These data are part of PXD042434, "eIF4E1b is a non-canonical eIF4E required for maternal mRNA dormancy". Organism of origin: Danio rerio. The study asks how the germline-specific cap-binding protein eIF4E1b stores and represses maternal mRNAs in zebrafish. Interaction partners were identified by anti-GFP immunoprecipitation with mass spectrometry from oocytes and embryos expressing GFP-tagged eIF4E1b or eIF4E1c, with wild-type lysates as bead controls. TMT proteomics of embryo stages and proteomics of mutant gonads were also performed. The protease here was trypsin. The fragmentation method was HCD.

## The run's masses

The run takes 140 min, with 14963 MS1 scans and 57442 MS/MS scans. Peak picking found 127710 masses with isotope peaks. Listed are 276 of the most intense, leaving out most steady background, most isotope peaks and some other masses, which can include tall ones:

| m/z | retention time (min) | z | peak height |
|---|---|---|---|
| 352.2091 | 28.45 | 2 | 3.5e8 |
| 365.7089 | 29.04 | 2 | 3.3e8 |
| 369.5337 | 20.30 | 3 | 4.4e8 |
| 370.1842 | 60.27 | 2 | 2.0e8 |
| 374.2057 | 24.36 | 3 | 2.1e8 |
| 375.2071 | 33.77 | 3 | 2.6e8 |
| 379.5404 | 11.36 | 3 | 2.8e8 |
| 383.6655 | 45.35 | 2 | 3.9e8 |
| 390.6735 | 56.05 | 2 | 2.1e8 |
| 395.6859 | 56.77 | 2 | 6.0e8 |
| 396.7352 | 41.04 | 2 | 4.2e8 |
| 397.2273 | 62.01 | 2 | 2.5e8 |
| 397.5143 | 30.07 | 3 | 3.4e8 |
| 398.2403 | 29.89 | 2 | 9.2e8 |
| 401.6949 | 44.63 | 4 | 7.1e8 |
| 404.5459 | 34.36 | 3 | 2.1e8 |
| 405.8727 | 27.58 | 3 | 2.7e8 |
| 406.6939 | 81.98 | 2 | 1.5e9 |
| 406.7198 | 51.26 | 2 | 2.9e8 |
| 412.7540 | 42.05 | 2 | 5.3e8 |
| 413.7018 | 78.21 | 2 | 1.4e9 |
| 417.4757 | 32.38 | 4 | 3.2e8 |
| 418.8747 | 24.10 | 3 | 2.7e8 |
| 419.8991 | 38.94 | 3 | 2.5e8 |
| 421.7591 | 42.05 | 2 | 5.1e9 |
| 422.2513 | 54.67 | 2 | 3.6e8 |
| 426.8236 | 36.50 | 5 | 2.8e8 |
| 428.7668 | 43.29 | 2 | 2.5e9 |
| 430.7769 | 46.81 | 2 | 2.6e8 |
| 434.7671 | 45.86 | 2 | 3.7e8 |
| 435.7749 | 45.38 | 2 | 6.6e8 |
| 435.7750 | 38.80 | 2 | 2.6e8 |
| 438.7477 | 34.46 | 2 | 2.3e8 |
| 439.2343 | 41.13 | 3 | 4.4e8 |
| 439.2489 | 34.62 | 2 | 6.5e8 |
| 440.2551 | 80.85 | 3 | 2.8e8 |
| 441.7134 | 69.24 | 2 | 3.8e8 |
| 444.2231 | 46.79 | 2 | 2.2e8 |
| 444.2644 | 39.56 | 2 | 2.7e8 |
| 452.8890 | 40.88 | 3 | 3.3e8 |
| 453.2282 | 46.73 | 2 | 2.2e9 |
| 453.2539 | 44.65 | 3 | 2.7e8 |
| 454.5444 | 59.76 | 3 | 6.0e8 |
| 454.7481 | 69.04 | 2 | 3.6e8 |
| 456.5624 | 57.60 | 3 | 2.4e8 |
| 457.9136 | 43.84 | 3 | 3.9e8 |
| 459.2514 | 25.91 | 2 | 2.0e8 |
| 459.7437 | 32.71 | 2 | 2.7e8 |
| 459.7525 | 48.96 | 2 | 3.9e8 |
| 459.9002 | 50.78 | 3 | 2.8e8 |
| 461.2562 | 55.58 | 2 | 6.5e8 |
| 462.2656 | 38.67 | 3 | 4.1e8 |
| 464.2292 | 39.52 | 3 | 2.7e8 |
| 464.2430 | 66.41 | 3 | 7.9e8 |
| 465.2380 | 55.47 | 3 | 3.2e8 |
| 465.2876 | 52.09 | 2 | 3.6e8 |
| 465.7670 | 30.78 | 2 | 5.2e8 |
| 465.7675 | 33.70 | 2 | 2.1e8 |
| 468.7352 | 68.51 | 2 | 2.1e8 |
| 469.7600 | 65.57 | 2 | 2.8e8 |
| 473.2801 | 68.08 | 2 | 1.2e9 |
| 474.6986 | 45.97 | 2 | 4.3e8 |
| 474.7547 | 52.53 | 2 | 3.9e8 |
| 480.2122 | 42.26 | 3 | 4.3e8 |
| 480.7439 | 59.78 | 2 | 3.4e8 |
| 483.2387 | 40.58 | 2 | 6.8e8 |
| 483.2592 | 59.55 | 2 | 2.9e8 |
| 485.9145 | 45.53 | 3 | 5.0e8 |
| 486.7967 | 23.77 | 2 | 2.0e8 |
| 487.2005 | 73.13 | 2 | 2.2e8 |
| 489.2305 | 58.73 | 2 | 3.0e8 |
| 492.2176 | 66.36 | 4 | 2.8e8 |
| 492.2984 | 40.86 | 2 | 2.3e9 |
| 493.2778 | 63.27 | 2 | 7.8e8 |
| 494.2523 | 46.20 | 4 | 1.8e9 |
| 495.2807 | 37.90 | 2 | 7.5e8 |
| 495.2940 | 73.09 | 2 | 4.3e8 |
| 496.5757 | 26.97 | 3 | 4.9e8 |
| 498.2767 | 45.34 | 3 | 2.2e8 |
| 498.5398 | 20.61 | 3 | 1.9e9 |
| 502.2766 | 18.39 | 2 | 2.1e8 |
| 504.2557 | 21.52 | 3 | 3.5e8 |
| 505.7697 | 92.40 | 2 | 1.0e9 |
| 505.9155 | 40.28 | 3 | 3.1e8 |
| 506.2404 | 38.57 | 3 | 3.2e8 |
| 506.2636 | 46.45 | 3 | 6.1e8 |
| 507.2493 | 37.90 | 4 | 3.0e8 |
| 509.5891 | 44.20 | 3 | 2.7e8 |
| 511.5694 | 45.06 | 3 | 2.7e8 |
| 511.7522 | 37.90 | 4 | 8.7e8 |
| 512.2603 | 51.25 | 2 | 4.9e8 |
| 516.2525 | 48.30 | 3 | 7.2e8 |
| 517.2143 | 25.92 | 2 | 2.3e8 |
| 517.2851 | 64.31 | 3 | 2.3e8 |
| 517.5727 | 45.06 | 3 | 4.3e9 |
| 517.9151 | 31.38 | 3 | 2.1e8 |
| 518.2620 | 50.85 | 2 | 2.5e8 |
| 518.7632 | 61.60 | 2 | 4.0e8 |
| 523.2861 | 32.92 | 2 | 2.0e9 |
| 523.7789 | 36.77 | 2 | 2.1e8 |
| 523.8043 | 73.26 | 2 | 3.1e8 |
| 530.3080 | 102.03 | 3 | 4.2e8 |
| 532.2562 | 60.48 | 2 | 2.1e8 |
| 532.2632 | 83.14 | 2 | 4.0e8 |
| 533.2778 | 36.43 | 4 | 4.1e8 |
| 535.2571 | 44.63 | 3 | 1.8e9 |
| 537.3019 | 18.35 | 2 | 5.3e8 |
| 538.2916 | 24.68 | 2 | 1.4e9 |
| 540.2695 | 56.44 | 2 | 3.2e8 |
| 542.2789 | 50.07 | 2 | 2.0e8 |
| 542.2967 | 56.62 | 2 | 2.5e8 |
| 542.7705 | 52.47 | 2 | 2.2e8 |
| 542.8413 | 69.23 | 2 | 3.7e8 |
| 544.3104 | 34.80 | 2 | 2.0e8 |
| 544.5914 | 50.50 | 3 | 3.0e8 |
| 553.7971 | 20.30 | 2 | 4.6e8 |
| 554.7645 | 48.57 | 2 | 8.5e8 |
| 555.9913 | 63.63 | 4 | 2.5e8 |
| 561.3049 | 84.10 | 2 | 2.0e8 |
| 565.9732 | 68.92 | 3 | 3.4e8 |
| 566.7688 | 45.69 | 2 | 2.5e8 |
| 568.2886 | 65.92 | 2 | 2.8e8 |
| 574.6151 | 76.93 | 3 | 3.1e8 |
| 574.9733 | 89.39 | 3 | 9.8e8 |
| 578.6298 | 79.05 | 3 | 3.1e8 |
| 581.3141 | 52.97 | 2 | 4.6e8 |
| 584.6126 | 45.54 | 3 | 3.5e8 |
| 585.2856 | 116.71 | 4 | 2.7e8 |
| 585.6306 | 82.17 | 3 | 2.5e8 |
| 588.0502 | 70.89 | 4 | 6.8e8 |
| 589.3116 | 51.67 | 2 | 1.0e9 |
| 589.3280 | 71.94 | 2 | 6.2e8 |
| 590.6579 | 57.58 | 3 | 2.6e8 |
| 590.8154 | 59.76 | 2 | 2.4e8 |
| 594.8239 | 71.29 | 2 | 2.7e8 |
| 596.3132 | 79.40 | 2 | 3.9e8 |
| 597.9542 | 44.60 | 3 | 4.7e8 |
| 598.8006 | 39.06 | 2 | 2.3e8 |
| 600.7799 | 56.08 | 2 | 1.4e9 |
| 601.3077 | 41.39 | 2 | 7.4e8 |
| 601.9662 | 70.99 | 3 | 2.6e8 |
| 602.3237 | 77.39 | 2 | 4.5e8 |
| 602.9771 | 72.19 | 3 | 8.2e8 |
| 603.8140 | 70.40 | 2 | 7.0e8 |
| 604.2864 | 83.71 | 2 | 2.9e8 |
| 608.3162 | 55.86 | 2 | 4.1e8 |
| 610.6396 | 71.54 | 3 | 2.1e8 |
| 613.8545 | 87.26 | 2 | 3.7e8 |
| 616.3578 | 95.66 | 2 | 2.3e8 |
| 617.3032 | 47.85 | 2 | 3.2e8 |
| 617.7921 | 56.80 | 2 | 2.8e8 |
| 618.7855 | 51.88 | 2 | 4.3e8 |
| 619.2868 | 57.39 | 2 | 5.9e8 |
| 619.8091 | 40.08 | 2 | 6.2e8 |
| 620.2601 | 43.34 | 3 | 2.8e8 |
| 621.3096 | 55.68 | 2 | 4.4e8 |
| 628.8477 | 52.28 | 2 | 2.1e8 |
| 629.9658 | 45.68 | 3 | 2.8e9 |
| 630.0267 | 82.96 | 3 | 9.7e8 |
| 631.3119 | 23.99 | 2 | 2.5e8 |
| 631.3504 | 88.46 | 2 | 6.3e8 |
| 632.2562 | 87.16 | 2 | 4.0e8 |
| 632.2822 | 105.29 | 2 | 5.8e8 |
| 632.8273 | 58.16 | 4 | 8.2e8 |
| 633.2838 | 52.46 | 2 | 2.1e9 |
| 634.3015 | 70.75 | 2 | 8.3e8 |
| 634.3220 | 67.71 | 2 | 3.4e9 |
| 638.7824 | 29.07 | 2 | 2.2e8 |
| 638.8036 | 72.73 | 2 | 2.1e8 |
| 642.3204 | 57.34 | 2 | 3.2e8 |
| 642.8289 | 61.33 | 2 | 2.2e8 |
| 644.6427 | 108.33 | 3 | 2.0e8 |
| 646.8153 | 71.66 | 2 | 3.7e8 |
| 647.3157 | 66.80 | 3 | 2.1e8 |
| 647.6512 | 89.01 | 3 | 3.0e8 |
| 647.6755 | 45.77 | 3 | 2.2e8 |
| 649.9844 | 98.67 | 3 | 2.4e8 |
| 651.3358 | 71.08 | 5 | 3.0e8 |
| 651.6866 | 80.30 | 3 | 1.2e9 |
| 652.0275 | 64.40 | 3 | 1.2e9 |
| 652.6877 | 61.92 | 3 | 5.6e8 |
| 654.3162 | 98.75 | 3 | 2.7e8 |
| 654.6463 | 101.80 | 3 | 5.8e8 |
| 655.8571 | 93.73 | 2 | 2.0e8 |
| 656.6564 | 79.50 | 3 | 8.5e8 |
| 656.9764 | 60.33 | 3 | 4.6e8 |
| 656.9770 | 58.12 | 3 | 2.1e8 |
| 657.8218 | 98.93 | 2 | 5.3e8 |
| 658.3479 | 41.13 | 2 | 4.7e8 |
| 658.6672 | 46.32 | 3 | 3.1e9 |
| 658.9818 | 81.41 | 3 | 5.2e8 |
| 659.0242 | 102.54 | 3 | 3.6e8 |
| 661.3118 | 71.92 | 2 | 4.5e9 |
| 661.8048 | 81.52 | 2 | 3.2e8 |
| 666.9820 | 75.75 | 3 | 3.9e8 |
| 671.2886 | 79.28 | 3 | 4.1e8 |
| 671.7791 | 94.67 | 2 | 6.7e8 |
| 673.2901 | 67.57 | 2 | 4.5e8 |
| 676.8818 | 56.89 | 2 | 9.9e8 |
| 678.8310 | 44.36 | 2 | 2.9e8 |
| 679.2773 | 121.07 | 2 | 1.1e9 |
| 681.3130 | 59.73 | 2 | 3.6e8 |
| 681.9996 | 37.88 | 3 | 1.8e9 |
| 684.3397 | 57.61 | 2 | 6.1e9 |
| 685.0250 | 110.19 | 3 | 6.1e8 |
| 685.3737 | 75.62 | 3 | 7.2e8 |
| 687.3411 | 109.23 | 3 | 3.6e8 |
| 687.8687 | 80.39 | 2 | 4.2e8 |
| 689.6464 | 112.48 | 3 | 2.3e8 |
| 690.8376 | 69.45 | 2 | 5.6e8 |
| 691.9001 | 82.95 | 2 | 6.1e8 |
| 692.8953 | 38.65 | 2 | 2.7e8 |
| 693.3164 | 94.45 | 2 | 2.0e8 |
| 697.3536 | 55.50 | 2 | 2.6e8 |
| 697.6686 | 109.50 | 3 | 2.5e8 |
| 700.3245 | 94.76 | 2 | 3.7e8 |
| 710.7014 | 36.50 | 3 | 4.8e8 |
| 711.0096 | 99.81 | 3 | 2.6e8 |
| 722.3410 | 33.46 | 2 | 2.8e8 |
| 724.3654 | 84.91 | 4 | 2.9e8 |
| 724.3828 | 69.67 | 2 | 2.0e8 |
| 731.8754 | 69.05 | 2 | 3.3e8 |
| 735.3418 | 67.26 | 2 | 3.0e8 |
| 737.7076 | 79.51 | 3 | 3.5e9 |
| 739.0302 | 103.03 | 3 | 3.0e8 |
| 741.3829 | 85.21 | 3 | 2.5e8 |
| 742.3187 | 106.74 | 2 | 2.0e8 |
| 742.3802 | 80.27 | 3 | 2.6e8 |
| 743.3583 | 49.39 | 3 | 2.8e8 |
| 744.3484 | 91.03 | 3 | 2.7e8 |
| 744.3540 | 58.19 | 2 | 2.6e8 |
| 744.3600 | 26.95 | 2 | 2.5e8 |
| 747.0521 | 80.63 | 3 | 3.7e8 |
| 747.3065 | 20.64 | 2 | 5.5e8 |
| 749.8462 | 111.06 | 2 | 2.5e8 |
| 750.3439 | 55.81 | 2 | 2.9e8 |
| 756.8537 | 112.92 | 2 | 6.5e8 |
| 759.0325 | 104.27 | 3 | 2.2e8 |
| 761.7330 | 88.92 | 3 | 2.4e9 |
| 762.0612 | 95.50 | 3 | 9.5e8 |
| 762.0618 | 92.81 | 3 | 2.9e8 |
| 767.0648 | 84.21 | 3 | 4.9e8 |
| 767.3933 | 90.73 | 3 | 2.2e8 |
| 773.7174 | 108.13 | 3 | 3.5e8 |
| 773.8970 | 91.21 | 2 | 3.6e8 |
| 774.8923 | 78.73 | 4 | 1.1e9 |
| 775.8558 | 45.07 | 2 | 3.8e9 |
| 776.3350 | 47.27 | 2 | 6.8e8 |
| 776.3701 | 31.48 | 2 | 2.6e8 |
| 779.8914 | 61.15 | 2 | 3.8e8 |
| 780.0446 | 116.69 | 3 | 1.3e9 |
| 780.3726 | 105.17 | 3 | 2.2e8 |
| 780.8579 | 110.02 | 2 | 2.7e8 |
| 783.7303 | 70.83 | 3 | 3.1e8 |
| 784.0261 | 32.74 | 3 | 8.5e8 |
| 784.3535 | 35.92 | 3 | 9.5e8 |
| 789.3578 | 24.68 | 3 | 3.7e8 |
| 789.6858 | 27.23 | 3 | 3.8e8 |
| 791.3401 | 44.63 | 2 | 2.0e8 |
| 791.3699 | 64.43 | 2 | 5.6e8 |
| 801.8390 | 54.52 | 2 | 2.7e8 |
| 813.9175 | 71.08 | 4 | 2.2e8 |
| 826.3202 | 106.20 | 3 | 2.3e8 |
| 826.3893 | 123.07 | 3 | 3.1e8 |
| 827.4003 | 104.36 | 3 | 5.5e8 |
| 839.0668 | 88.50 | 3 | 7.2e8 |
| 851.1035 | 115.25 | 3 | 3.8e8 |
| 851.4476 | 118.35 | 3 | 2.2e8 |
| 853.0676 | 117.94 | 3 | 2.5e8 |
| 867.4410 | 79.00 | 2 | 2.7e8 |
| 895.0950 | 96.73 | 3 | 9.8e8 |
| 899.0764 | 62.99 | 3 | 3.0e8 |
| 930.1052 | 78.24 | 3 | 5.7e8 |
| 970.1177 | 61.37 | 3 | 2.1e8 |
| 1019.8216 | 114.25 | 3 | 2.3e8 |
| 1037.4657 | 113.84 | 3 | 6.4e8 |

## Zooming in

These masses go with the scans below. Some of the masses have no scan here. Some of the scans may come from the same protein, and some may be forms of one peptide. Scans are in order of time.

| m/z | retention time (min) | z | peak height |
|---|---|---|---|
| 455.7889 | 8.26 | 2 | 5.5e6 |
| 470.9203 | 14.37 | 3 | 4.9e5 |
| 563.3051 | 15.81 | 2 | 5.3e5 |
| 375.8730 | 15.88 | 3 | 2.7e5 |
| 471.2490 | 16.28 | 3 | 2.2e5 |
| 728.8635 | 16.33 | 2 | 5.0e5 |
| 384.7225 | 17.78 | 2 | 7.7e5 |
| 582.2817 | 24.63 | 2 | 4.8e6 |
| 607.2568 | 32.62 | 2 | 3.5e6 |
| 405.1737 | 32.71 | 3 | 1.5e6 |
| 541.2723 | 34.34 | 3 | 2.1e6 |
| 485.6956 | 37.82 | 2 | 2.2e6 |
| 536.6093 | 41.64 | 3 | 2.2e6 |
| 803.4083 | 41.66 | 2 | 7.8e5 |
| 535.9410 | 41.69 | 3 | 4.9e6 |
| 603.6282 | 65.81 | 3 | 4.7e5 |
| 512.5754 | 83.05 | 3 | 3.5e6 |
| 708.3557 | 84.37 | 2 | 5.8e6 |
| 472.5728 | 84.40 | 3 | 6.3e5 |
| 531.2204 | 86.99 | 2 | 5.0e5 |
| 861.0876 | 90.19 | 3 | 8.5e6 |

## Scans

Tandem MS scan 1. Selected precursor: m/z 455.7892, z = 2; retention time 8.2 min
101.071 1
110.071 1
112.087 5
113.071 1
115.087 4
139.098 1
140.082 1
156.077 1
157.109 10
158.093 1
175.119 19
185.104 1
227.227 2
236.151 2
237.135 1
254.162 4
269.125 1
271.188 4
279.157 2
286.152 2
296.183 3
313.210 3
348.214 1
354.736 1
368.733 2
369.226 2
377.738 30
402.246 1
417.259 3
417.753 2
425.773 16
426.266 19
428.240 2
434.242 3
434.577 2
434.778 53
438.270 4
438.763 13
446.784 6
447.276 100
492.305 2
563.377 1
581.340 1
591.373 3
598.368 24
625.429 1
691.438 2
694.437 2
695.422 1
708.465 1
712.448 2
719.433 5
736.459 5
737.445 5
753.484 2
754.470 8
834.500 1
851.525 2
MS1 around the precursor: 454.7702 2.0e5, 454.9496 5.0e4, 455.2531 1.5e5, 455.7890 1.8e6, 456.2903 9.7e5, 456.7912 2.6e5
Peaks accounted for: 175.119 y1 +R, 402.246 y3 +VQ, 598.368 y5 +PV, 754.470 y6 +R, 377.738 y6++, 313.210 b2 +RR, 736.459 b6, 368.733 b6++, 157.109 y1-H2O, 158.093 y1-NH3, 286.152 y2-NH3, 581.340 y5-NH3, 737.445 y6-NH3, 369.226 y6-NH3++, 296.183 b2-NH3, 492.305 b4-NH3, 591.373 b5-NH3, 719.433 b6-NH3, 708.465 a6, 446.784 parent-H2O++, 447.276 parent-NH3++, 254.162 RP internal, 101.071 imm. Q, 112.087 imm. R-NH3
First choice: RRPVVQR (prob. 95%)

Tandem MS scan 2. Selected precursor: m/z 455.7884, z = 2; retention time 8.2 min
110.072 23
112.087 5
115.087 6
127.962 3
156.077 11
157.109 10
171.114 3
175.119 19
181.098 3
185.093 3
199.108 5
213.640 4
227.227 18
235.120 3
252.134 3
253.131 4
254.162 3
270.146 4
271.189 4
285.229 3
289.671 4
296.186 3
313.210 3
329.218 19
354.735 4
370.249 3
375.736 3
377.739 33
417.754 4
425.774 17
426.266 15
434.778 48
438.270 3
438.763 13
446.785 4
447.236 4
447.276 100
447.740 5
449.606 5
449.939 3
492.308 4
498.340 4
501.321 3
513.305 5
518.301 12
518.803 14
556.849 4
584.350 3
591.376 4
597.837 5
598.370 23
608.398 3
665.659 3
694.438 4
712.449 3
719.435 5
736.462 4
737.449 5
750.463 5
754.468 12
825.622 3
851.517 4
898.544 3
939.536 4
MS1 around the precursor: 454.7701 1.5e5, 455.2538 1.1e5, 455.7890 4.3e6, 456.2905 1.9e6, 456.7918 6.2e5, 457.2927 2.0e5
Same precursor as scan 1 and at about the same time. Shared peaks include that scan's b2, b6, y1, y5, y6 and y6++.
Peaks accounted for: 175.119 y1 +R, 501.321 y4 +VVQ, 598.370 y5 +P, 754.468 y6 +R, 377.739 y6++, 313.210 b2 +RR, 608.398 b5 +PVV, 736.462 b6 +Q, 157.109 y1-H2O, 737.449 y6-NH3, 296.186 b2-NH3, 492.308 b4-NH3, 591.376 b5-NH3, 719.435 b6-NH3, 446.785 parent-H2O++, 447.276 parent-NH3++, 112.087 imm. R-NH3
First choice: RRPVVQR (prob. 95%)

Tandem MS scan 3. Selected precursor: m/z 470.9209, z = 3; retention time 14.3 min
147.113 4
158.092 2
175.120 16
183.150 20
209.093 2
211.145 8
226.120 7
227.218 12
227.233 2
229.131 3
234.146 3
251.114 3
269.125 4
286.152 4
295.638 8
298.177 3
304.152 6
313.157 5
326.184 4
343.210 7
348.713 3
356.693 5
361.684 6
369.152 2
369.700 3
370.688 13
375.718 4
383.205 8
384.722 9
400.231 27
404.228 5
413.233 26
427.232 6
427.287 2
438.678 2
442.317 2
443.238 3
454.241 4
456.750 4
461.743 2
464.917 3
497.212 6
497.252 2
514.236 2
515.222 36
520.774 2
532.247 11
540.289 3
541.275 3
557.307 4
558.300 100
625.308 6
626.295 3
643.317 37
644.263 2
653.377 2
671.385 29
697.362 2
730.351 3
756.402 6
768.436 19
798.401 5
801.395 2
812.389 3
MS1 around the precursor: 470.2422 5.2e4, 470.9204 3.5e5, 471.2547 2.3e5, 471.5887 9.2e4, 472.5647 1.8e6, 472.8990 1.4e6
Peaks accounted for: 175.120 y1 +R, 343.210 y3 +PA, 400.231 y4 +G, 558.300 y6 +SA, 671.385 y7 +L, 768.436 y8 +P, 384.722 y8++, 286.152 b2 +ER, 515.222 b4 +ND, 643.317 b5 +K, 370.688 b6++ +P, 427.232 b7++ +L, 158.092 y1-NH3, 229.131 y2-NH3, 326.184 y3-NH3, 383.205 y4-NH3, 454.241 y5-NH3, 540.289 y6-H2O, 541.275 y6-NH3, 653.377 y7-H2O, 375.718 y8-H2O++, 269.125 b2-NH3, 497.212 b4-H2O, 625.308 b5-H2O, 626.295 b5-NH3, 313.157 b5-H2O++, 361.684 b6-H2O++, 461.743 b8-H2O++, 464.917 parent-H2O+++, 183.150 PL-CO internal, 211.145 PL internal, 226.120 AGP internal, 298.177 PLS internal
First choice: ERNDKPLSAGPAR (prob. 99%)

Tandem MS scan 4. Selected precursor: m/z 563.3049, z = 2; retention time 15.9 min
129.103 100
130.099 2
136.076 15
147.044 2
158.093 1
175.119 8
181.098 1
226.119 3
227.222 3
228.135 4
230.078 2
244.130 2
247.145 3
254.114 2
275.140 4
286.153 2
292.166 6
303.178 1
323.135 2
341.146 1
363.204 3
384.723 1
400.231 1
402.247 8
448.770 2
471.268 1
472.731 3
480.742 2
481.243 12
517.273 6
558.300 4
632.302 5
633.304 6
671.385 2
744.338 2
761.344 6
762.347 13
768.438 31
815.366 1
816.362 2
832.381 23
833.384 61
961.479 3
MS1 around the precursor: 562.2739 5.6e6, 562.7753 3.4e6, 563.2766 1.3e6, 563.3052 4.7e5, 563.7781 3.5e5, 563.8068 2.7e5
Compared with scan 3, this peptide measures about 285.15 Da lighter. Shared peaks include that scan's y1, y4, y6, y7, y8 and y8++. Moved by the same mass: that scan's b4 to 230.078 (b2 here).
Peaks accounted for: 175.119 y1 +R, 400.231 y4 +GPA, 471.268 y5 +A, 558.300 y6 +S, 671.385 y7 +L, 768.438 y8 +P, 384.723 y8++, 448.770 y9++ +K, 230.078 b2 +ND, 158.093 y1-NH3, 341.146 b3-NH3
First choice: NDKPLSAGPAR (prob. 99%)
Probable second peptide in the scan: YKAEDDVQR, 2+, precursor 562.27. Ions: 292.166 b2, 303.178 y2, 363.204 b3, 402.247 y3, 517.273 y4, 632.302 y5, 761.344 y6, 832.381 y7

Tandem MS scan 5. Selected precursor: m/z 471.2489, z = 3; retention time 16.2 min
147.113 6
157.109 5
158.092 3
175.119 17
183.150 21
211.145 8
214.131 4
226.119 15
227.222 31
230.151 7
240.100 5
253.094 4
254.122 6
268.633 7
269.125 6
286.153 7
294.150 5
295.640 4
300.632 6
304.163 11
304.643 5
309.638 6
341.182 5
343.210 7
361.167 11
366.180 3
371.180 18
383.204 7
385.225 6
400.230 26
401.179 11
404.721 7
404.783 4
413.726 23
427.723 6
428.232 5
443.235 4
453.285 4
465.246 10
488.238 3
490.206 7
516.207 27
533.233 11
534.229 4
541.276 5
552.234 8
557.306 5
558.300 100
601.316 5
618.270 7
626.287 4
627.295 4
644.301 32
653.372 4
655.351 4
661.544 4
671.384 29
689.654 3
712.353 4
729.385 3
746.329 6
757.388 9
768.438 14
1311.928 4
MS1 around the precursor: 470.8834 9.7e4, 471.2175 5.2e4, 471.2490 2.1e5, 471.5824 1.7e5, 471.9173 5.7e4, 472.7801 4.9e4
Against scan 3, the neutral mass is about 0.98 Da heavier. Recurring here: scan 3's b2, y1, y3, y4, y6, y7 and y8. Moved by the same mass, divided by the ion's charge: that scan's b4 to 516.207, b5 to 644.301, b6++ to 371.180, b7++ to 427.723.
Peaks accounted for: 175.119 y1 +R, 343.210 y3 +PA, 400.230 y4 +G, 558.300 y6 +SA, 671.384 y7 +L, 768.438 y8 +P, 428.232 y12+++, 286.153 b2 +ER, 401.179 b3 +N[Deamidated], 516.207 b4 +D, 644.301 b5 +K, 371.180 b6++ +P, 427.723 b7++ +L, 157.109 y1-H2O, 158.092 y1-NH3, 383.204 y4-NH3, 541.276 y6-NH3, 653.372 y7-H2O, 269.125 b2-NH3, 626.287 b5-H2O, 465.246 parent-H2O+++, 183.150 PL-CO internal, 211.145 PL internal, 226.119 AGP internal, 341.182 DKP internal
First choice: ERN[Deamidated]DKPLSAGPAR (prob. 98%)

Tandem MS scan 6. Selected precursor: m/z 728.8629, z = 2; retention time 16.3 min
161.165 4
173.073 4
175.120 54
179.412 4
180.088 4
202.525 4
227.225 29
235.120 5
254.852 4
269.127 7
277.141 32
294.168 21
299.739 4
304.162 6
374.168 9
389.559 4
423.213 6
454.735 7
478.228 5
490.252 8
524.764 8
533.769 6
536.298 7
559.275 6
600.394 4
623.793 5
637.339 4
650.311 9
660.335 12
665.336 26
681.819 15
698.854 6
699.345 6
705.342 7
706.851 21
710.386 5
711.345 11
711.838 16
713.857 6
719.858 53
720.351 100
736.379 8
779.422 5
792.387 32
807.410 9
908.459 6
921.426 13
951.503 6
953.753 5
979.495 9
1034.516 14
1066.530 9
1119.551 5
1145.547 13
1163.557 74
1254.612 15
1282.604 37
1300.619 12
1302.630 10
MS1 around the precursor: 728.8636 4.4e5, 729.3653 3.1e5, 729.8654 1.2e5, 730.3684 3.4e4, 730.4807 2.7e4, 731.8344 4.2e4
Peaks accounted for: 175.120 y1 +R, 304.162 y2 +E, 478.228 y4 +SS, 650.311 y6 +TA, 792.387 y8 +AA, 921.426 y9 +E, 1034.516 y10 +L, 1163.557 y11 +E, 660.335 y12++ +R, 294.168 b2 +HR, 423.213 b3 +E, 536.298 b4 +L, 665.336 b5 +E, 736.379 b6 +A, 807.410 b7 +A, 908.459 b8 +T, 454.735 b8++, 979.495 b9 +A, 490.252 b9++, 1066.530 b10 +S, 533.769 b10++, 1282.604 b12 +SE, 374.168 y3-NH3, 1145.547 y11-H2O, 1302.630 y12-NH3, 277.141 b2-NH3, 524.764 b10-H2O++, 637.339 a5, 779.422 a7, 951.503 a9, 1254.612 a12, 719.858 parent-H2O++, 720.351 parent-NH3++
First choice: HRELEAATASSER (prob. 99%)

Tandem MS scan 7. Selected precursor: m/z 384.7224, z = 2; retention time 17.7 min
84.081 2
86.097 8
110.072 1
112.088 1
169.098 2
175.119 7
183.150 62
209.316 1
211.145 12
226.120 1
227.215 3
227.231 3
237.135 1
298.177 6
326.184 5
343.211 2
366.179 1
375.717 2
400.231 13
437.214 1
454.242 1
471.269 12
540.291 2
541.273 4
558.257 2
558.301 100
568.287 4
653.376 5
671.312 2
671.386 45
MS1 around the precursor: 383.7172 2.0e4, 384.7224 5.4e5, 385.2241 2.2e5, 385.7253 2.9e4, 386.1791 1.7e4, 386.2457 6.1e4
Against scan 4, the neutral mass is about 357.16 Da lighter. Recurring here: scan 4's y1, y4, y5, y6 and y7.
Peaks accounted for: 175.119 y1 +R, 343.211 y3 +PA, 400.231 y4 +G, 471.269 y5 +A, 558.301 y6 +S, 671.386 y7 +L, 211.145 b2 +PL, 298.177 b3 +S, 326.184 y3-NH3, 454.242 y5-NH3, 540.291 y6-H2O, 541.273 y6-NH3, 653.376 y7-H2O, 183.150 a2, 375.717 parent-H2O++, 169.098 PA internal, 226.120 AGP internal, 86.097 imm. L/I, 112.088 imm. R-NH3
First choice: PLSAGPAR (prob. 99%)

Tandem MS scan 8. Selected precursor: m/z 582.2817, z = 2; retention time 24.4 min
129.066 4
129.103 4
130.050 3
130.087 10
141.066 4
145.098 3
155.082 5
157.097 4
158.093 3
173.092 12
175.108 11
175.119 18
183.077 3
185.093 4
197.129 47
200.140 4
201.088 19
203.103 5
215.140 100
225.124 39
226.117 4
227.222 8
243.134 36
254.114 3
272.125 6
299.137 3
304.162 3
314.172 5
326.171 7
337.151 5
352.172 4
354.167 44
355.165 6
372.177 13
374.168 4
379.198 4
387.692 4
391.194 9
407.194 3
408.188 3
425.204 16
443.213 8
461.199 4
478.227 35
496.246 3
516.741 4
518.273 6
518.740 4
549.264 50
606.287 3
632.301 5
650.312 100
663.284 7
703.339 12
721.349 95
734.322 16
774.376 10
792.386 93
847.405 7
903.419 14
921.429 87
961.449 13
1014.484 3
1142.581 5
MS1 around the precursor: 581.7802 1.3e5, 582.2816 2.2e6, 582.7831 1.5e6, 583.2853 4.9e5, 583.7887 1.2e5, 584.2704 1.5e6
Relative to scan 6, this peptide measures about 293.16 Da lighter. Recurring here: that scan's y1, y2, y4, y6, y8 and y9. Moved by the same mass: scan 6's b4 to 243.134 (b2 here), b5 to 372.177 (b3 here), b6 to 443.213 (b4 here).
Peaks accounted for: 175.119 y1 +R, 304.162 y2 +E, 391.194 y3 +S, 478.227 y4 +S, 549.264 y5 +A, 650.312 y6 +T, 721.349 y7 +A, 792.386 y8 +A, 921.429 y9 +E, 243.134 b2 +EL, 372.177 b3 +E, 443.213 b4 +A, 158.093 y1-NH3, 374.168 y3-NH3, 461.199 y4-NH3, 632.301 y6-H2O, 703.339 y7-H2O, 352.172 y7-H2O++, 774.376 y8-H2O, 387.692 y8-H2O++, 903.419 y9-H2O, 225.124 b2-H2O, 354.167 b3-H2O, 425.204 b4-H2O, 496.246 b5-H2O, 215.140 a2, 145.098 AT-CO internal, 155.082 AT-H2O internal, 173.092 AT internal, 183.077 EA-H2O internal, 201.088 EA internal, 254.114 EAA-H2O internal, 272.125 EAA internal, 314.172 LEA internal
First choice: ELEAATASSER (prob. 99%)

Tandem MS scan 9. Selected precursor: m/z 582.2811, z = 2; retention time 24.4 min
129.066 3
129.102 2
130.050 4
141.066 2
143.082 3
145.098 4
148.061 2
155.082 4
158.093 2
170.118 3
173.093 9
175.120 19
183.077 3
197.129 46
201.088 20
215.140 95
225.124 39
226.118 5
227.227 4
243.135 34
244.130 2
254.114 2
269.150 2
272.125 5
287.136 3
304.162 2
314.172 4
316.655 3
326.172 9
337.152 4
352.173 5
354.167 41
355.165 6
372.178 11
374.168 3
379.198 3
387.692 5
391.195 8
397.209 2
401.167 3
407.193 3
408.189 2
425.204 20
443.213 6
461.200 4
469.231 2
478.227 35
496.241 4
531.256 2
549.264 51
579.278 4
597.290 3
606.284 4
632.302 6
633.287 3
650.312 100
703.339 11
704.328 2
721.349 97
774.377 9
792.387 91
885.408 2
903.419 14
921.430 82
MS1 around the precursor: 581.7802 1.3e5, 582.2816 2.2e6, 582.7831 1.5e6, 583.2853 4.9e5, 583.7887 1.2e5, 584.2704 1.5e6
Same precursor as scan 8 and at about the same time. Shared peaks include scan 8's y2, y3, y4, y5, y6, y7, y8 and y9.
Peaks accounted for: 175.120 y1 +R, 304.162 y2 +E, 391.195 y3 +S, 478.227 y4 +S, 549.264 y5 +A, 650.312 y6 +T, 721.349 y7 +A, 792.387 y8 +A, 921.430 y9 +E, 243.135 b2 +EL, 372.178 b3 +E, 443.213 b4 +A, 158.093 y1-NH3, 287.136 y2-NH3, 374.168 y3-NH3, 461.200 y4-NH3, 531.256 y5-H2O, 632.302 y6-H2O, 633.287 y6-NH3, 316.655 y6-H2O++, 703.339 y7-H2O, 704.328 y7-NH3, 352.173 y7-H2O++, 774.377 y8-H2O, 387.692 y8-H2O++, 903.419 y9-H2O, 225.124 b2-H2O, 354.167 b3-H2O, 425.204 b4-H2O, 496.241 b5-H2O, 597.290 b6-H2O, 215.140 a2, 143.082 AA internal, 145.098 AT-CO internal, 155.082 AT-H2O internal, 173.093 AT internal, 183.077 EA-H2O internal, 201.088 EA internal, 226.118 AAT-H2O internal, 244.130 AAT internal, 254.114 EAA-H2O internal, 272.125 EAA internal, 314.172 LEA internal
First choice: ELEAATASSER (prob. 99%)

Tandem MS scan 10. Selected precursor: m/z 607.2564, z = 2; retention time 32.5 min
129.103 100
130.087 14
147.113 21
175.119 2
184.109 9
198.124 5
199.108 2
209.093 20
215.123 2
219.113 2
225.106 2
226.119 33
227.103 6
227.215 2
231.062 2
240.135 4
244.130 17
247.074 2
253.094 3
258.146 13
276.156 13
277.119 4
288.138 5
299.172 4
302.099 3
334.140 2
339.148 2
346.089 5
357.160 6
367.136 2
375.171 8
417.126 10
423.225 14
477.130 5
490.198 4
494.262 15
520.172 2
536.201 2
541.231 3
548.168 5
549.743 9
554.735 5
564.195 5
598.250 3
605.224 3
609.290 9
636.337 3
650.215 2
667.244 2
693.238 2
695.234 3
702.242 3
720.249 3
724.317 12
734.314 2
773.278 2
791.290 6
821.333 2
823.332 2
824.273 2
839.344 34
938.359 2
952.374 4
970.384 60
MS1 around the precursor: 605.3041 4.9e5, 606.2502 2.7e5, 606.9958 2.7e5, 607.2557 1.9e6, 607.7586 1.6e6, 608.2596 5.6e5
Peaks accounted for: 147.113 y1 +K, 276.156 y2 +E, 423.225 y3 +F, 494.262 y4 +A, 609.290 y5 +D, 724.317 y6 +D, 839.344 y7 +D, 970.384 y8 +M, 549.743 y9++ +K, 244.130 b2 +DK, 375.171 b3 +M, 490.198 b4 +D, 605.224 b5 +D, 720.249 b6 +D, 791.290 b7 +A, 938.359 b8 +F, 129.103 y1-H2O, 130.087 y1-NH3, 258.146 y2-H2O, 821.333 y7-H2O, 952.374 y8-H2O, 541.231 y9-NH3++, 226.119 b2-H2O, 227.103 b2-NH3, 357.160 b3-H2O, 702.242 b6-H2O, 773.278 b7-H2O, 598.250 parent-H2O++, 219.113 AF internal, 231.062 DD internal, 247.074 MD internal, 277.119 FE internal, 302.099 DDA internal, 334.140 DAF internal, 346.089 DDD internal, 417.126 DDDA internal, 477.130 MDDD internal
First choice: DKMDDDAFEK (prob. 99%)

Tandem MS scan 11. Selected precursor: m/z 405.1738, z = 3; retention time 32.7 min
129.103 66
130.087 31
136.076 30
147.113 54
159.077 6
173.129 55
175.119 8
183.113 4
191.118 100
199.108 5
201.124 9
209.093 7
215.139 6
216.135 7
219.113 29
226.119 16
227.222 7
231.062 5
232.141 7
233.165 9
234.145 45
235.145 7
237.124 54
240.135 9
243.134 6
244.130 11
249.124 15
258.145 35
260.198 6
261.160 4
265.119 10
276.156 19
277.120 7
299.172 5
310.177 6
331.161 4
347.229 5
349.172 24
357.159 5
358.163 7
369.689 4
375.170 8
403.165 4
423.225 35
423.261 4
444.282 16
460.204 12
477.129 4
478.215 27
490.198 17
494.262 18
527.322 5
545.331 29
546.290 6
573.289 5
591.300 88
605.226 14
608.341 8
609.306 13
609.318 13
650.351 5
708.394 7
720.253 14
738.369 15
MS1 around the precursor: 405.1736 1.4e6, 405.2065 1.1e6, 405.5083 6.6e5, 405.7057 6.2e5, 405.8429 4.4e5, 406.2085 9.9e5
Same neutral mass as scan 10, in a different charge state and at about the same time. Recurring here: scan 10's b3, b4, b5, b6, y1, y2, y3 and y4.
Peaks accounted for: 147.113 y1 +K, 276.156 y2 +E, 423.225 y3 +F, 494.262 y4 +A, 244.130 b2 +DK, 375.170 b3 +M, 490.198 b4 +D, 605.226 b5 +D, 720.253 b6 +D, 129.103 y1-H2O, 130.087 y1-NH3, 258.145 y2-H2O, 226.119 b2-H2O, 357.159 b3-H2O, 216.135 a2, 477.129 MDDD internal
First choice: DKMDDDAFEK (prob. 99%)

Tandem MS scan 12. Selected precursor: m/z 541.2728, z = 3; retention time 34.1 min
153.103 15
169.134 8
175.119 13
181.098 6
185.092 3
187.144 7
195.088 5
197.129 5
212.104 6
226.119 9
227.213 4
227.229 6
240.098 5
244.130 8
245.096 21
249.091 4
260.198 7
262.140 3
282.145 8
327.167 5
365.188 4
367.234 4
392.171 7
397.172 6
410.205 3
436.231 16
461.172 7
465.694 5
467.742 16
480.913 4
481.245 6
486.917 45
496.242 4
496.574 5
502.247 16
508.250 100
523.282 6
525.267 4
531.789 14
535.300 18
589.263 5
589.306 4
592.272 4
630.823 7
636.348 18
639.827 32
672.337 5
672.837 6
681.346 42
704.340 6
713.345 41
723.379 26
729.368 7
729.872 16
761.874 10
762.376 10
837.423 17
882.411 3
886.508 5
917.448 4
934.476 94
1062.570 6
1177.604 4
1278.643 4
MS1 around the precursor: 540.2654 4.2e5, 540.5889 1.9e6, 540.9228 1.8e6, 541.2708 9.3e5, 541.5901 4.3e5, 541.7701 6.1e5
Peaks accounted for: 175.119 y1 +R, 436.231 y3 +NF, 535.300 y4 +V, 636.348 y5 +T, 723.379 y6 +S, 837.423 y7 +N, 934.476 y8 +P, 467.742 y8++, 1062.570 y9 +K, 531.789 y9++, 1177.604 y10 +D, 589.306 y10++, 1278.643 y11 +T, 639.827 y11++, 713.345 y12++ +M[Oxidation], 761.874 y13++ +P, 508.250 y13+++, 197.129 b2 +VP, 917.448 y8-NH3, 523.282 y9-NH3++, 630.823 y11-H2O++, 681.346 y12-CH4SO++, 704.340 y12-H2O++, 729.872 y13-CH4SO++, 496.242 b5-CH4SO, 882.411 b8-NH3, 169.134 a2, 212.104 PN internal, 244.130 DK internal, 245.096 PM[Oxidation] internal, 249.091 M[Oxidation]T internal, 461.172 PM[Oxidation]TD internal, 589.263 PM[Oxidation]TDK internal, 762.376 y13++ iso1
First choice: VPM[Oxidation]TDKPNSTVNFR (prob. 99%)

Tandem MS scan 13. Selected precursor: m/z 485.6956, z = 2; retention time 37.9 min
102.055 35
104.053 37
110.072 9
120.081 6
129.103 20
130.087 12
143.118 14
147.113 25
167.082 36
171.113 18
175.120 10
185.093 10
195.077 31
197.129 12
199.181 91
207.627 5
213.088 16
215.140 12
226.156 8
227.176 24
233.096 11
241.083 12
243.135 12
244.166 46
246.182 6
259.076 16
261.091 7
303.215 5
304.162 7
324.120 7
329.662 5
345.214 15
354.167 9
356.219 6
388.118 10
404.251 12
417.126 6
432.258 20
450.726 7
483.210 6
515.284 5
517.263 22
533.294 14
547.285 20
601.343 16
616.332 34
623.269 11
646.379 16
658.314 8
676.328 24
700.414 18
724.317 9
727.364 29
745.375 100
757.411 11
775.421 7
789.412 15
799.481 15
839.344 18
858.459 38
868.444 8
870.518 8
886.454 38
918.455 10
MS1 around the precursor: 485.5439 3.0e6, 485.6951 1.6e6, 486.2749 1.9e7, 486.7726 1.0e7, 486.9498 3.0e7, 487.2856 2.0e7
Compared with scan 10, this peptide measures about 243.12 Da lighter. Recurring here: scan 10's y1, y6 and y7.
Peaks accounted for: 147.113 y1 +K, 724.317 y6, 839.344 y7 +D, 129.103 y1-H2O, 130.087 y1-NH3, 102.055 imm. E, 104.053 imm. M, 120.081 imm. F
First choice: MDDDAFEK (prob. 70%)
Probable second peptide in the scan: EM[Oxidation]EMELEDERK, 3+, precursor 485.55. Ions: 303.215 y2, 432.258 y3, 547.285 y4, 676.328 y5, 789.412 y6, 918.455 y7

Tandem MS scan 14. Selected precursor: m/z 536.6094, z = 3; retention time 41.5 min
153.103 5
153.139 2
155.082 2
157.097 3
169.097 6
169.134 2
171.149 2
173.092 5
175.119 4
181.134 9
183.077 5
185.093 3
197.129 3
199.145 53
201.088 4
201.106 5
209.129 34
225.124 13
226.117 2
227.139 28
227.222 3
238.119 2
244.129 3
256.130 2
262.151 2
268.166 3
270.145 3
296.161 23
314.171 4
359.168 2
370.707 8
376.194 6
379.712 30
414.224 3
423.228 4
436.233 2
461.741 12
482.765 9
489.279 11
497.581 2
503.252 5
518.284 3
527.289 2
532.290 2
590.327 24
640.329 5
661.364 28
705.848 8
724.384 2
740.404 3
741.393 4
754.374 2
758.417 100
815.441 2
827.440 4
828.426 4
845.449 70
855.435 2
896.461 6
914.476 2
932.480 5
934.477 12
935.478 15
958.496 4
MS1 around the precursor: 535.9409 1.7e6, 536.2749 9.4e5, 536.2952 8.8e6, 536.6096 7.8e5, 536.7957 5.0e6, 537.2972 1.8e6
Peaks accounted for: no ion series assigned
First choice: not identified

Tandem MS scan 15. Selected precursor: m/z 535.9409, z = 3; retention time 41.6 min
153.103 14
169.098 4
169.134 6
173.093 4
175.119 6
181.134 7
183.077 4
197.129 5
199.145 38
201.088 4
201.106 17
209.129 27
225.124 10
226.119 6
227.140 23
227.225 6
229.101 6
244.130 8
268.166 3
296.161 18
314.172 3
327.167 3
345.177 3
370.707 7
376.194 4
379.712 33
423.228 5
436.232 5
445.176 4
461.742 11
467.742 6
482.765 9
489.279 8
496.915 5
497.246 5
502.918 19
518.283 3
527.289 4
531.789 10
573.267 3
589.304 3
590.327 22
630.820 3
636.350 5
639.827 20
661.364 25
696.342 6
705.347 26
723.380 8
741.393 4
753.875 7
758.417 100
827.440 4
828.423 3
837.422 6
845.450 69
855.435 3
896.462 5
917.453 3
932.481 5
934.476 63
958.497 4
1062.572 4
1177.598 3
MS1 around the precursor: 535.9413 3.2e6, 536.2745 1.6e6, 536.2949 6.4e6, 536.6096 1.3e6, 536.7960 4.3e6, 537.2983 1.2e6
Against scan 12, the neutral mass is about 16.00 Da lighter. Shared peaks include scan 12's y7, y8, y8++, y9, y9++, y10, y10++ and y11++. Moved by the same mass, divided by the ion's charge: scan 12's y12++ to 705.347, y13++ to 753.875, y13+++ to 502.918.
Peaks accounted for: 175.119 y1 +R, 436.232 y3 +NF, 636.350 y5 +TV, 723.380 y6 +S, 837.422 y7 +N, 934.476 y8 +P, 467.742 y8++, 1062.572 y9 +K, 531.789 y9++, 1177.598 y10 +D, 589.304 y10++, 639.827 y11++ +T, 705.347 y12++ +M, 753.875 y13++ +P, 502.918 y13+++, 197.129 b2 +VP, 917.453 y8-NH3, 630.820 y11-H2O++, 696.342 y12-H2O++, 376.194 b7-H2O++, 169.134 a2, 327.167 TDK-H2O internal, 345.177 TDK internal, 445.176 PMTD internal, 573.267 PMTDK internal
First choice: VPMTDKPNSTVNFR (prob. 99%)

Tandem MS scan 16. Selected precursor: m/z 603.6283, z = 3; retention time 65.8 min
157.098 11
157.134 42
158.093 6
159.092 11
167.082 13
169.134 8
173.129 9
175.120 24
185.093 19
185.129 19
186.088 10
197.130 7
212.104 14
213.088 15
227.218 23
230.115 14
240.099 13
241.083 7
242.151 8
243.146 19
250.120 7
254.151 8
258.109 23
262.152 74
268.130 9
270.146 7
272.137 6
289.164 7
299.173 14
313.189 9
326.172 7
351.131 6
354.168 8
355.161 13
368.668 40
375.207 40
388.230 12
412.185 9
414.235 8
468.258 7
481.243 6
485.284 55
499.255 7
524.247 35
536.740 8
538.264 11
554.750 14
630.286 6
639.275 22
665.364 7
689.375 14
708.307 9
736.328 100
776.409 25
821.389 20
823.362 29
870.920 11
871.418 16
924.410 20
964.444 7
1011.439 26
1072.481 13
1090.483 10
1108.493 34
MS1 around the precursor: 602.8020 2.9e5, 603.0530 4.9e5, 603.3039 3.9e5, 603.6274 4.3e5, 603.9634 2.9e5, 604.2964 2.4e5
Peaks accounted for: 175.120 y1 +R, 262.152 y2 +S, 524.247 y4 +FD, 639.275 y5 +D, 736.328 y6 +P, 368.668 y6++, 823.362 y7 +S, 412.185 y7++, 924.410 y8 +T, 1011.439 y9 +S, 1108.493 y10 +P, 554.750 y10++, 185.129 b2 +AL, 313.189 b3 +Q, 414.235 b4 +T, 158.093 y1-NH3, 1090.483 y10-H2O, 157.134 a2, 157.098 PS-CO internal, 167.082 PS-H2O internal, 185.093 PS internal, 212.104 QT-H2O internal, 213.088 PD internal, 230.115 QT internal, 242.151 LQ internal
First choice: ALQTSSLPSTSPDFDSR (prob. 99%)

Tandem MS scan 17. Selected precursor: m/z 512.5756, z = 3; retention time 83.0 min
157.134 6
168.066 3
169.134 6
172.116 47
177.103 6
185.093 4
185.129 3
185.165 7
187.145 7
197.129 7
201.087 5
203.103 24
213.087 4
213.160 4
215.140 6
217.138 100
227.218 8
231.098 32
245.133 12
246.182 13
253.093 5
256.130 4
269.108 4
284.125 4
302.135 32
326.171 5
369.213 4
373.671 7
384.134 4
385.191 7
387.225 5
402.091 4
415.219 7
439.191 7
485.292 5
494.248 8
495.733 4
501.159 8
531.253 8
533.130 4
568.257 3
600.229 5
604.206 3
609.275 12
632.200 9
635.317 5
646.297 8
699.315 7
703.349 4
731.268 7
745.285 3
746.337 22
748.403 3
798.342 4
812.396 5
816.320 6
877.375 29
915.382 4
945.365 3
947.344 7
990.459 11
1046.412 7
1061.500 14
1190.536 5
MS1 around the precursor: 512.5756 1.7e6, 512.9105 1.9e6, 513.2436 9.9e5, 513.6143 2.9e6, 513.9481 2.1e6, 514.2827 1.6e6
Peaks accounted for: 246.182 y2 +VK, 494.248 y4 +C[+45.9877]V, 609.275 y5 +D, 746.337 y6 +H, 373.671 y6++, 877.375 y7 +M, 439.191 y7++, 990.459 y8 +I, 495.733 y8++, 1061.500 y9 +A, 531.253 y9++, 1190.536 y10 +E, 646.297 y11++ +T, 245.133 b2 +ML, 217.138 a2, 157.134 AI-CO internal, 185.129 AI internal, 187.145 LT-CO internal, 197.129 LT-H2O internal, 201.087 EA internal, 203.103 TE-CO internal, 213.087 TE-H2O internal, 215.140 LT internal, 231.098 TE internal, 253.093 HD internal, 269.108 MH internal, 284.125 TEA-H2O internal, 302.135 TEA internal, 384.134 MHD internal, 402.091 HDC[+45.9877] internal, 415.219 LTEA internal, 501.159 HDC[+45.9877]V internal, 533.130 MHDC[+45.9877] internal
First choice: MLTEAIMHDC[+45.9877]VVK (prob. 90%)

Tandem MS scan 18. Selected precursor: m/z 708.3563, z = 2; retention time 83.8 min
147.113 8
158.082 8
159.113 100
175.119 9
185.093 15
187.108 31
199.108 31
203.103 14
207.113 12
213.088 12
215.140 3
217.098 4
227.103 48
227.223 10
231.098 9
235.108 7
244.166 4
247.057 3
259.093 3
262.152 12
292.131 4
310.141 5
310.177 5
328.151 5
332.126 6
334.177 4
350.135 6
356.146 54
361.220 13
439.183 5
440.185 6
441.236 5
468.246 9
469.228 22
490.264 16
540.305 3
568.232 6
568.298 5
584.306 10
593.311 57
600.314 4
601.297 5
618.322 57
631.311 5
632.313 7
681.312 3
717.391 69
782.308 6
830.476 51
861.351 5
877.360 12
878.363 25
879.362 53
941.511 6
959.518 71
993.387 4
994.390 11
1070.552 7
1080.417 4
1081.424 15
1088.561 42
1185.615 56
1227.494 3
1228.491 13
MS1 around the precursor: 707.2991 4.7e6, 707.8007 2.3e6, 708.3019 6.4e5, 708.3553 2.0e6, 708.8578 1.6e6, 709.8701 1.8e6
Peaks accounted for: 175.119 y1 +R, 262.152 y2 +S, 361.220 y3 +V, 490.264 y4 +E, 618.322 y5 +Q, 717.391 y6 +V, 830.476 y7 +L, 959.518 y8 +E, 1088.561 y9 +E, 1185.615 y10 +P, 593.311 y10++, 231.098 b2 +ET, 328.151 b3 +P, 600.314 y5-H2O, 601.297 y5-NH3, 941.511 y8-H2O, 1070.552 y9-H2O, 584.306 y10-H2O++, 213.088 b2-H2O, 310.141 b3-H2O, 439.183 b4-H2O, 568.232 b5-H2O, 681.312 b6-H2O, 203.103 a2, 159.113 VS-CO internal, 187.108 VS internal, 199.108 TP internal, 227.103 PE internal, 259.093 EE internal, 356.146 PEE internal, 469.228 PEEL internal, 568.298 PEELV internal
First choice: ETPEELVQEVSR (prob. 99%)

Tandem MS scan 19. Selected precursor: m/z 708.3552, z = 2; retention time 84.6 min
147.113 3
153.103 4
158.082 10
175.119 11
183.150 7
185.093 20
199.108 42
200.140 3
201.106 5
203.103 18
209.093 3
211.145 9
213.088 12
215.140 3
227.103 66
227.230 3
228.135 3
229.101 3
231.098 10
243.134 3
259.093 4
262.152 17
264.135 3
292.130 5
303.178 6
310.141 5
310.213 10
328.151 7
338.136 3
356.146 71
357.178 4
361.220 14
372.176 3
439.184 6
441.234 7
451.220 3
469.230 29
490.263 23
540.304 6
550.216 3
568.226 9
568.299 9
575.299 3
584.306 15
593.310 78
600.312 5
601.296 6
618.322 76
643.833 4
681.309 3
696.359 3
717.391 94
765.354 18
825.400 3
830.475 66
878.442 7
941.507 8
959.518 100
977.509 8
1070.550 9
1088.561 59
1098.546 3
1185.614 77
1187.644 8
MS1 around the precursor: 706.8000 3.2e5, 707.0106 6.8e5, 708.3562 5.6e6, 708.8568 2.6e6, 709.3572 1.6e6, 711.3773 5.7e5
Same precursor as scan 18. Recurring here: that scan's y4, y5, y6, y7, y8, y9, y10 and y10++.
Peaks accounted for: 175.119 y1 +R, 262.152 y2 +S, 361.220 y3 +V, 490.263 y4 +E, 618.322 y5 +Q, 717.391 y6 +V, 830.475 y7 +L, 959.518 y8 +E, 1088.561 y9 +E, 1185.614 y10 +P, 593.310 y10++, 643.833 y11++ +T, 231.098 b2 +ET, 328.151 b3 +P, 600.312 y5-H2O, 601.296 y5-NH3, 941.507 y8-H2O, 1070.550 y9-H2O, 584.306 y10-H2O++, 213.088 b2-H2O, 310.141 b3-H2O, 439.184 b4-H2O, 568.226 b5-H2O, 681.309 b6-H2O, 203.103 a2, 199.108 TP internal, 200.140 VQ-CO internal, 209.093 PE-H2O internal, 215.140 EL-CO internal, 227.103 PE internal, 228.135 VQ internal, 243.134 EL internal, 259.093 EE internal, 338.136 PEE-H2O internal, 356.146 PEE internal, 357.178 VQE internal, 372.176 EEL internal, 469.230 PEEL internal, 568.299 PEELV internal, 696.359 PEELVQ internal
First choice: ETPEELVQEVSR (prob. 99%)

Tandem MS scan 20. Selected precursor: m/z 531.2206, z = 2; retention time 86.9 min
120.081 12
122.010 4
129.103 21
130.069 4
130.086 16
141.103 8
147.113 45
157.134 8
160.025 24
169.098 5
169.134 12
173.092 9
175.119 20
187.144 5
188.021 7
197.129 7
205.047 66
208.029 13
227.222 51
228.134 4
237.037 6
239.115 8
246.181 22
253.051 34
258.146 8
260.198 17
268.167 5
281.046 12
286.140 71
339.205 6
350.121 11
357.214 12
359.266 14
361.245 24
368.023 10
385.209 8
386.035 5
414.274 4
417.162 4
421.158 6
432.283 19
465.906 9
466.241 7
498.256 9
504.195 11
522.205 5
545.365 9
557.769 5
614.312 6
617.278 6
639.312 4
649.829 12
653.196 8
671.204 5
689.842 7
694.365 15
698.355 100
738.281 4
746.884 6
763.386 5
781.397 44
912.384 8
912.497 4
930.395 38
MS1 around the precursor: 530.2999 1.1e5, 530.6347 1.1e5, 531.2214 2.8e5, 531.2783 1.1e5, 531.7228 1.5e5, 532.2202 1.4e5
Peaks accounted for: 147.113 y1 +K, 260.198 y2 +L, 361.245 y3 +T, 432.283 y4 +A, 545.365 y5 +L, 694.365 y6 +C[+45.9877], 781.397 y7 +S, 930.395 y8 +C[+45.9877], 281.046 b2 +MC[+45.9877], 129.103 y1-H2O, 130.086 y1-NH3, 414.274 y4-H2O, 763.386 y7-H2O, 912.384 y8-H2O, 253.051 a2, 350.121 SC[+45.9877]L internal, 368.023 C[+45.9877]SC[+45.9877]-H2O internal, 386.035 C[+45.9877]SC[+45.9877] internal, 421.158 SC[+45.9877]LA internal
First choice: MC[+45.9877]SC[+45.9877]LATLK (prob. 90%)

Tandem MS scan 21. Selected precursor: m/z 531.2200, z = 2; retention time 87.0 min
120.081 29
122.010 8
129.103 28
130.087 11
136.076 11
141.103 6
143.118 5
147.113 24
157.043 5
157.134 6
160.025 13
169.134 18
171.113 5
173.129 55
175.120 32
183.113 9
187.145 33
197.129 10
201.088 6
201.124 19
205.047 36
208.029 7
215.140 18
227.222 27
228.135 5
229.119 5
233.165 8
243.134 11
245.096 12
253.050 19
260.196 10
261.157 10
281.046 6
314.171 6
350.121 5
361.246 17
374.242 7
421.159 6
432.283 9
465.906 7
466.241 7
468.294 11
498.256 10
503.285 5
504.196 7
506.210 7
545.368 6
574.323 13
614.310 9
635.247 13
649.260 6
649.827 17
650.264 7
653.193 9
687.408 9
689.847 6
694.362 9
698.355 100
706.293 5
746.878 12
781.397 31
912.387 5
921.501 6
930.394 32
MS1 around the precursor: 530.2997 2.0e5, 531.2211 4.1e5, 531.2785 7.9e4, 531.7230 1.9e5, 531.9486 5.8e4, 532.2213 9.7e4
The same precursor as scan 20 and at about the same time. The peaks in common include that scan's y1, y2, y3, y4, y5, y6, y7 and y8.
Peaks accounted for: 147.113 y1 +K, 260.196 y2 +L, 361.246 y3 +T, 432.283 y4 +A, 545.368 y5 +L, 694.362 y6 +C[+45.9877], 781.397 y7 +S, 930.394 y8 +C[+45.9877], 281.046 b2 +MC[+45.9877], 129.103 y1-H2O, 130.087 y1-NH3, 912.387 y8-H2O, 253.050 a2
First choice: MC[+45.9877]SC[+45.9877]LATLK (prob. 90%)

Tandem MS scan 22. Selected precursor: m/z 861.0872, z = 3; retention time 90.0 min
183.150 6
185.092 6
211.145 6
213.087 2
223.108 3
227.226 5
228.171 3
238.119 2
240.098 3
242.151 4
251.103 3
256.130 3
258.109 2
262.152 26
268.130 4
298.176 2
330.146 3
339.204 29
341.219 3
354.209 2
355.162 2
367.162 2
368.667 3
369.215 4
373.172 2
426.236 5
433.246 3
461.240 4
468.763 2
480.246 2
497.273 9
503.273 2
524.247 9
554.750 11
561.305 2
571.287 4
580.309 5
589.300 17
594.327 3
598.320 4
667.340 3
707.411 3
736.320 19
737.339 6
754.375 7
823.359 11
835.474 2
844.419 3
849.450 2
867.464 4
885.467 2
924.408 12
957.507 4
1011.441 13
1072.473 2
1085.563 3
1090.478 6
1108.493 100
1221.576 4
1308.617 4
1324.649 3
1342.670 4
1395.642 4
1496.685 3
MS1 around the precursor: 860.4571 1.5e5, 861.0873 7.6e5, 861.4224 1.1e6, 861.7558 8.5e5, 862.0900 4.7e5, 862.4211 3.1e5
Relative to scan 16, this peptide measures about 772.38 Da heavier. Recurring here: scan 16's y4, y6, y6++, y7, y8, y9, y10 and y10++. Moved by the same mass: that scan's b2 to 957.507 (b9 here), b3 to 1085.563 (b10 here).
Peaks accounted for: 262.152 y2 +SR, 524.247 y4 +FD, 736.320 y6 +PD, 368.667 y6++, 823.359 y7 +S, 924.408 y8 +T, 1011.441 y9 +S, 1108.493 y10 +P, 554.750 y10++, 1221.576 y11 +L, 1308.617 y12 +S, 1395.642 y13 +S, 1496.685 y14 +T, 251.103 b2 +YS, 461.240 b4 +PL, 589.300 b5 +Q, 844.419 b8 +PSA, 957.507 b9 +L, 1085.563 b10 +Q, 1090.478 y10-H2O, 330.146 b3-H2O, 571.287 b5-H2O, 1342.670 b13-H2O, 223.108 a2, 433.246 a4, 561.305 a5, 183.150 PL-CO internal, 185.092 SP internal, 211.145 PL internal, 213.087 PD internal, 238.119 PSA-H2O internal, 242.151 LQ internal, 256.130 PSA internal, 298.176 SPL internal, 339.204 PLQ internal, 369.215 PSAL internal, 373.172 PSTS internal, 426.236 SPLQ internal, 497.273 PSALQ internal, 594.327 PLQPSA internal, 598.320 PSALQT internal
First choice: YSPLQPSALQTSSLPSTSPDFDSR (prob. 99%)

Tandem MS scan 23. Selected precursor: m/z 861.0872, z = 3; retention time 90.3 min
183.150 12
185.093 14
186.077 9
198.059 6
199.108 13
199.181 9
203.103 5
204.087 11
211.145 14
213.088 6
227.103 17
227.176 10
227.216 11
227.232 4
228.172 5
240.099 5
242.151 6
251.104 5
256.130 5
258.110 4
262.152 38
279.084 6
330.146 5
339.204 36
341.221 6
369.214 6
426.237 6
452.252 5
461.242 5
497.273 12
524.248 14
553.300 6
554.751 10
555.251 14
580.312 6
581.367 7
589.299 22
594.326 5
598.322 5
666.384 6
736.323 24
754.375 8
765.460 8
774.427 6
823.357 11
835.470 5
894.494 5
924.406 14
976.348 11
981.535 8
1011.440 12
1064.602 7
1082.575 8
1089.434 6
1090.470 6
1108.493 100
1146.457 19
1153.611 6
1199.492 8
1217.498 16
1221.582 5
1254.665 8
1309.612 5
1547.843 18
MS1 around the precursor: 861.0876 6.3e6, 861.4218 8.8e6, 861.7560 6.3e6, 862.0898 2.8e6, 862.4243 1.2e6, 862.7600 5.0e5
The same precursor as scan 22 and at about the same time. Shared peaks include that scan's y4, y6, y7, y8, y9, y10, y10++ and y11.
Peaks accounted for: 262.152 y2 +SR, 524.248 y4 +FD, 736.323 y6 +PD, 823.357 y7 +S, 924.406 y8 +T, 1011.440 y9 +S, 1108.493 y10 +P, 554.751 y10++, 1221.582 y11 +L, 251.104 b2 +YS, 461.242 b4 +PL, 589.299 b5 +Q, 1090.470 y10-H2O, 330.146 b3-H2O, 256.130 PSA internal, 339.204 PLQ internal, 369.214 PSAL internal, 426.237 SPLQ internal, 497.273 PSALQ internal, 594.326 PLQPSA internal, 598.322 PSALQT internal, 555.251 y10++ iso1
First choice: YSPLQPSALQTSSLPSTSPDFDSR (prob. 90%)

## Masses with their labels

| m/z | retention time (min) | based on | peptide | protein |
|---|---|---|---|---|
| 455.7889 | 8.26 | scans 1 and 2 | RRPVVQR | eif4g3b |
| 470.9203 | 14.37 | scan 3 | ERNDKPLSAGPAR | eif4g3b |
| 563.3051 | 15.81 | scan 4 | NDKPLSAGPAR | eif4g3b |
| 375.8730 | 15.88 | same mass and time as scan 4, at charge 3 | NDKPLSAGPAR | eif4g3b |
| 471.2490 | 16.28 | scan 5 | ERN[Deamidated]DKPLSAGPAR | eif4g3b |
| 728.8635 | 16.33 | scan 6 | HRELEAATASSER | eif4g3b |
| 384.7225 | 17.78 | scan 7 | PLSAGPAR | eif4g3b |
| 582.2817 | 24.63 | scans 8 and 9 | ELEAATASSER | eif4g3b |
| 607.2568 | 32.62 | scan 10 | DKMDDDAFEK | eif4g3b |
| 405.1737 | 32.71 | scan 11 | DKMDDDAFEK | eif4g3b |
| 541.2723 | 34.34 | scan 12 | VPM[Oxidation]TDKPNSTVNFR | eif4g3b |
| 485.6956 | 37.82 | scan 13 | MDDDAFEK (uncertain) | eif4g3b, if the peptide is right |
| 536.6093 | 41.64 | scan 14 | not assigned | - |
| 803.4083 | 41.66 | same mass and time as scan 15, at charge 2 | VPMTDKPNSTVNFR | eif4g3b |
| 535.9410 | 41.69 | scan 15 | VPMTDKPNSTVNFR | eif4g3b |
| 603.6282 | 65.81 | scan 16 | ALQTSSLPSTSPDFDSR | eif4g3b |
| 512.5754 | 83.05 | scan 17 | MLTEAIMHDC[+45.9877]VVK | eif4g3b |
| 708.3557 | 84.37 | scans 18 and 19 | ETPEELVQEVSR | eif4g3b |
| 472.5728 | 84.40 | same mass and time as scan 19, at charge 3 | ETPEELVQEVSR | eif4g3b |
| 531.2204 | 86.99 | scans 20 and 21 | MC[+45.9877]SC[+45.9877]LATLK | eif4g3b |
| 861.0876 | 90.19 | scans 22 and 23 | YSPLQPSALQTSSLPSTSPDFDSR | eif4g3b |

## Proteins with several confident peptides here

- Scans 1, 2, 3, 4, 5, 6, 7, 8, 9, 10, 11, 12, 15, 16, 17, 18, 19, 20, 21, 22 and 23: 13 peptides of Eukaryotic translation initiation factor 4 gamma 3 isoform X1 (eif4g3b, A0AC58IL91). These scans cover residues 960-982, 996-1005, 1007-1019, 1052-1064, 1173-1179, 1249-1272, 1284-1296 and 1308-1319 of its 1733 residues. Scan 13 may belong here too.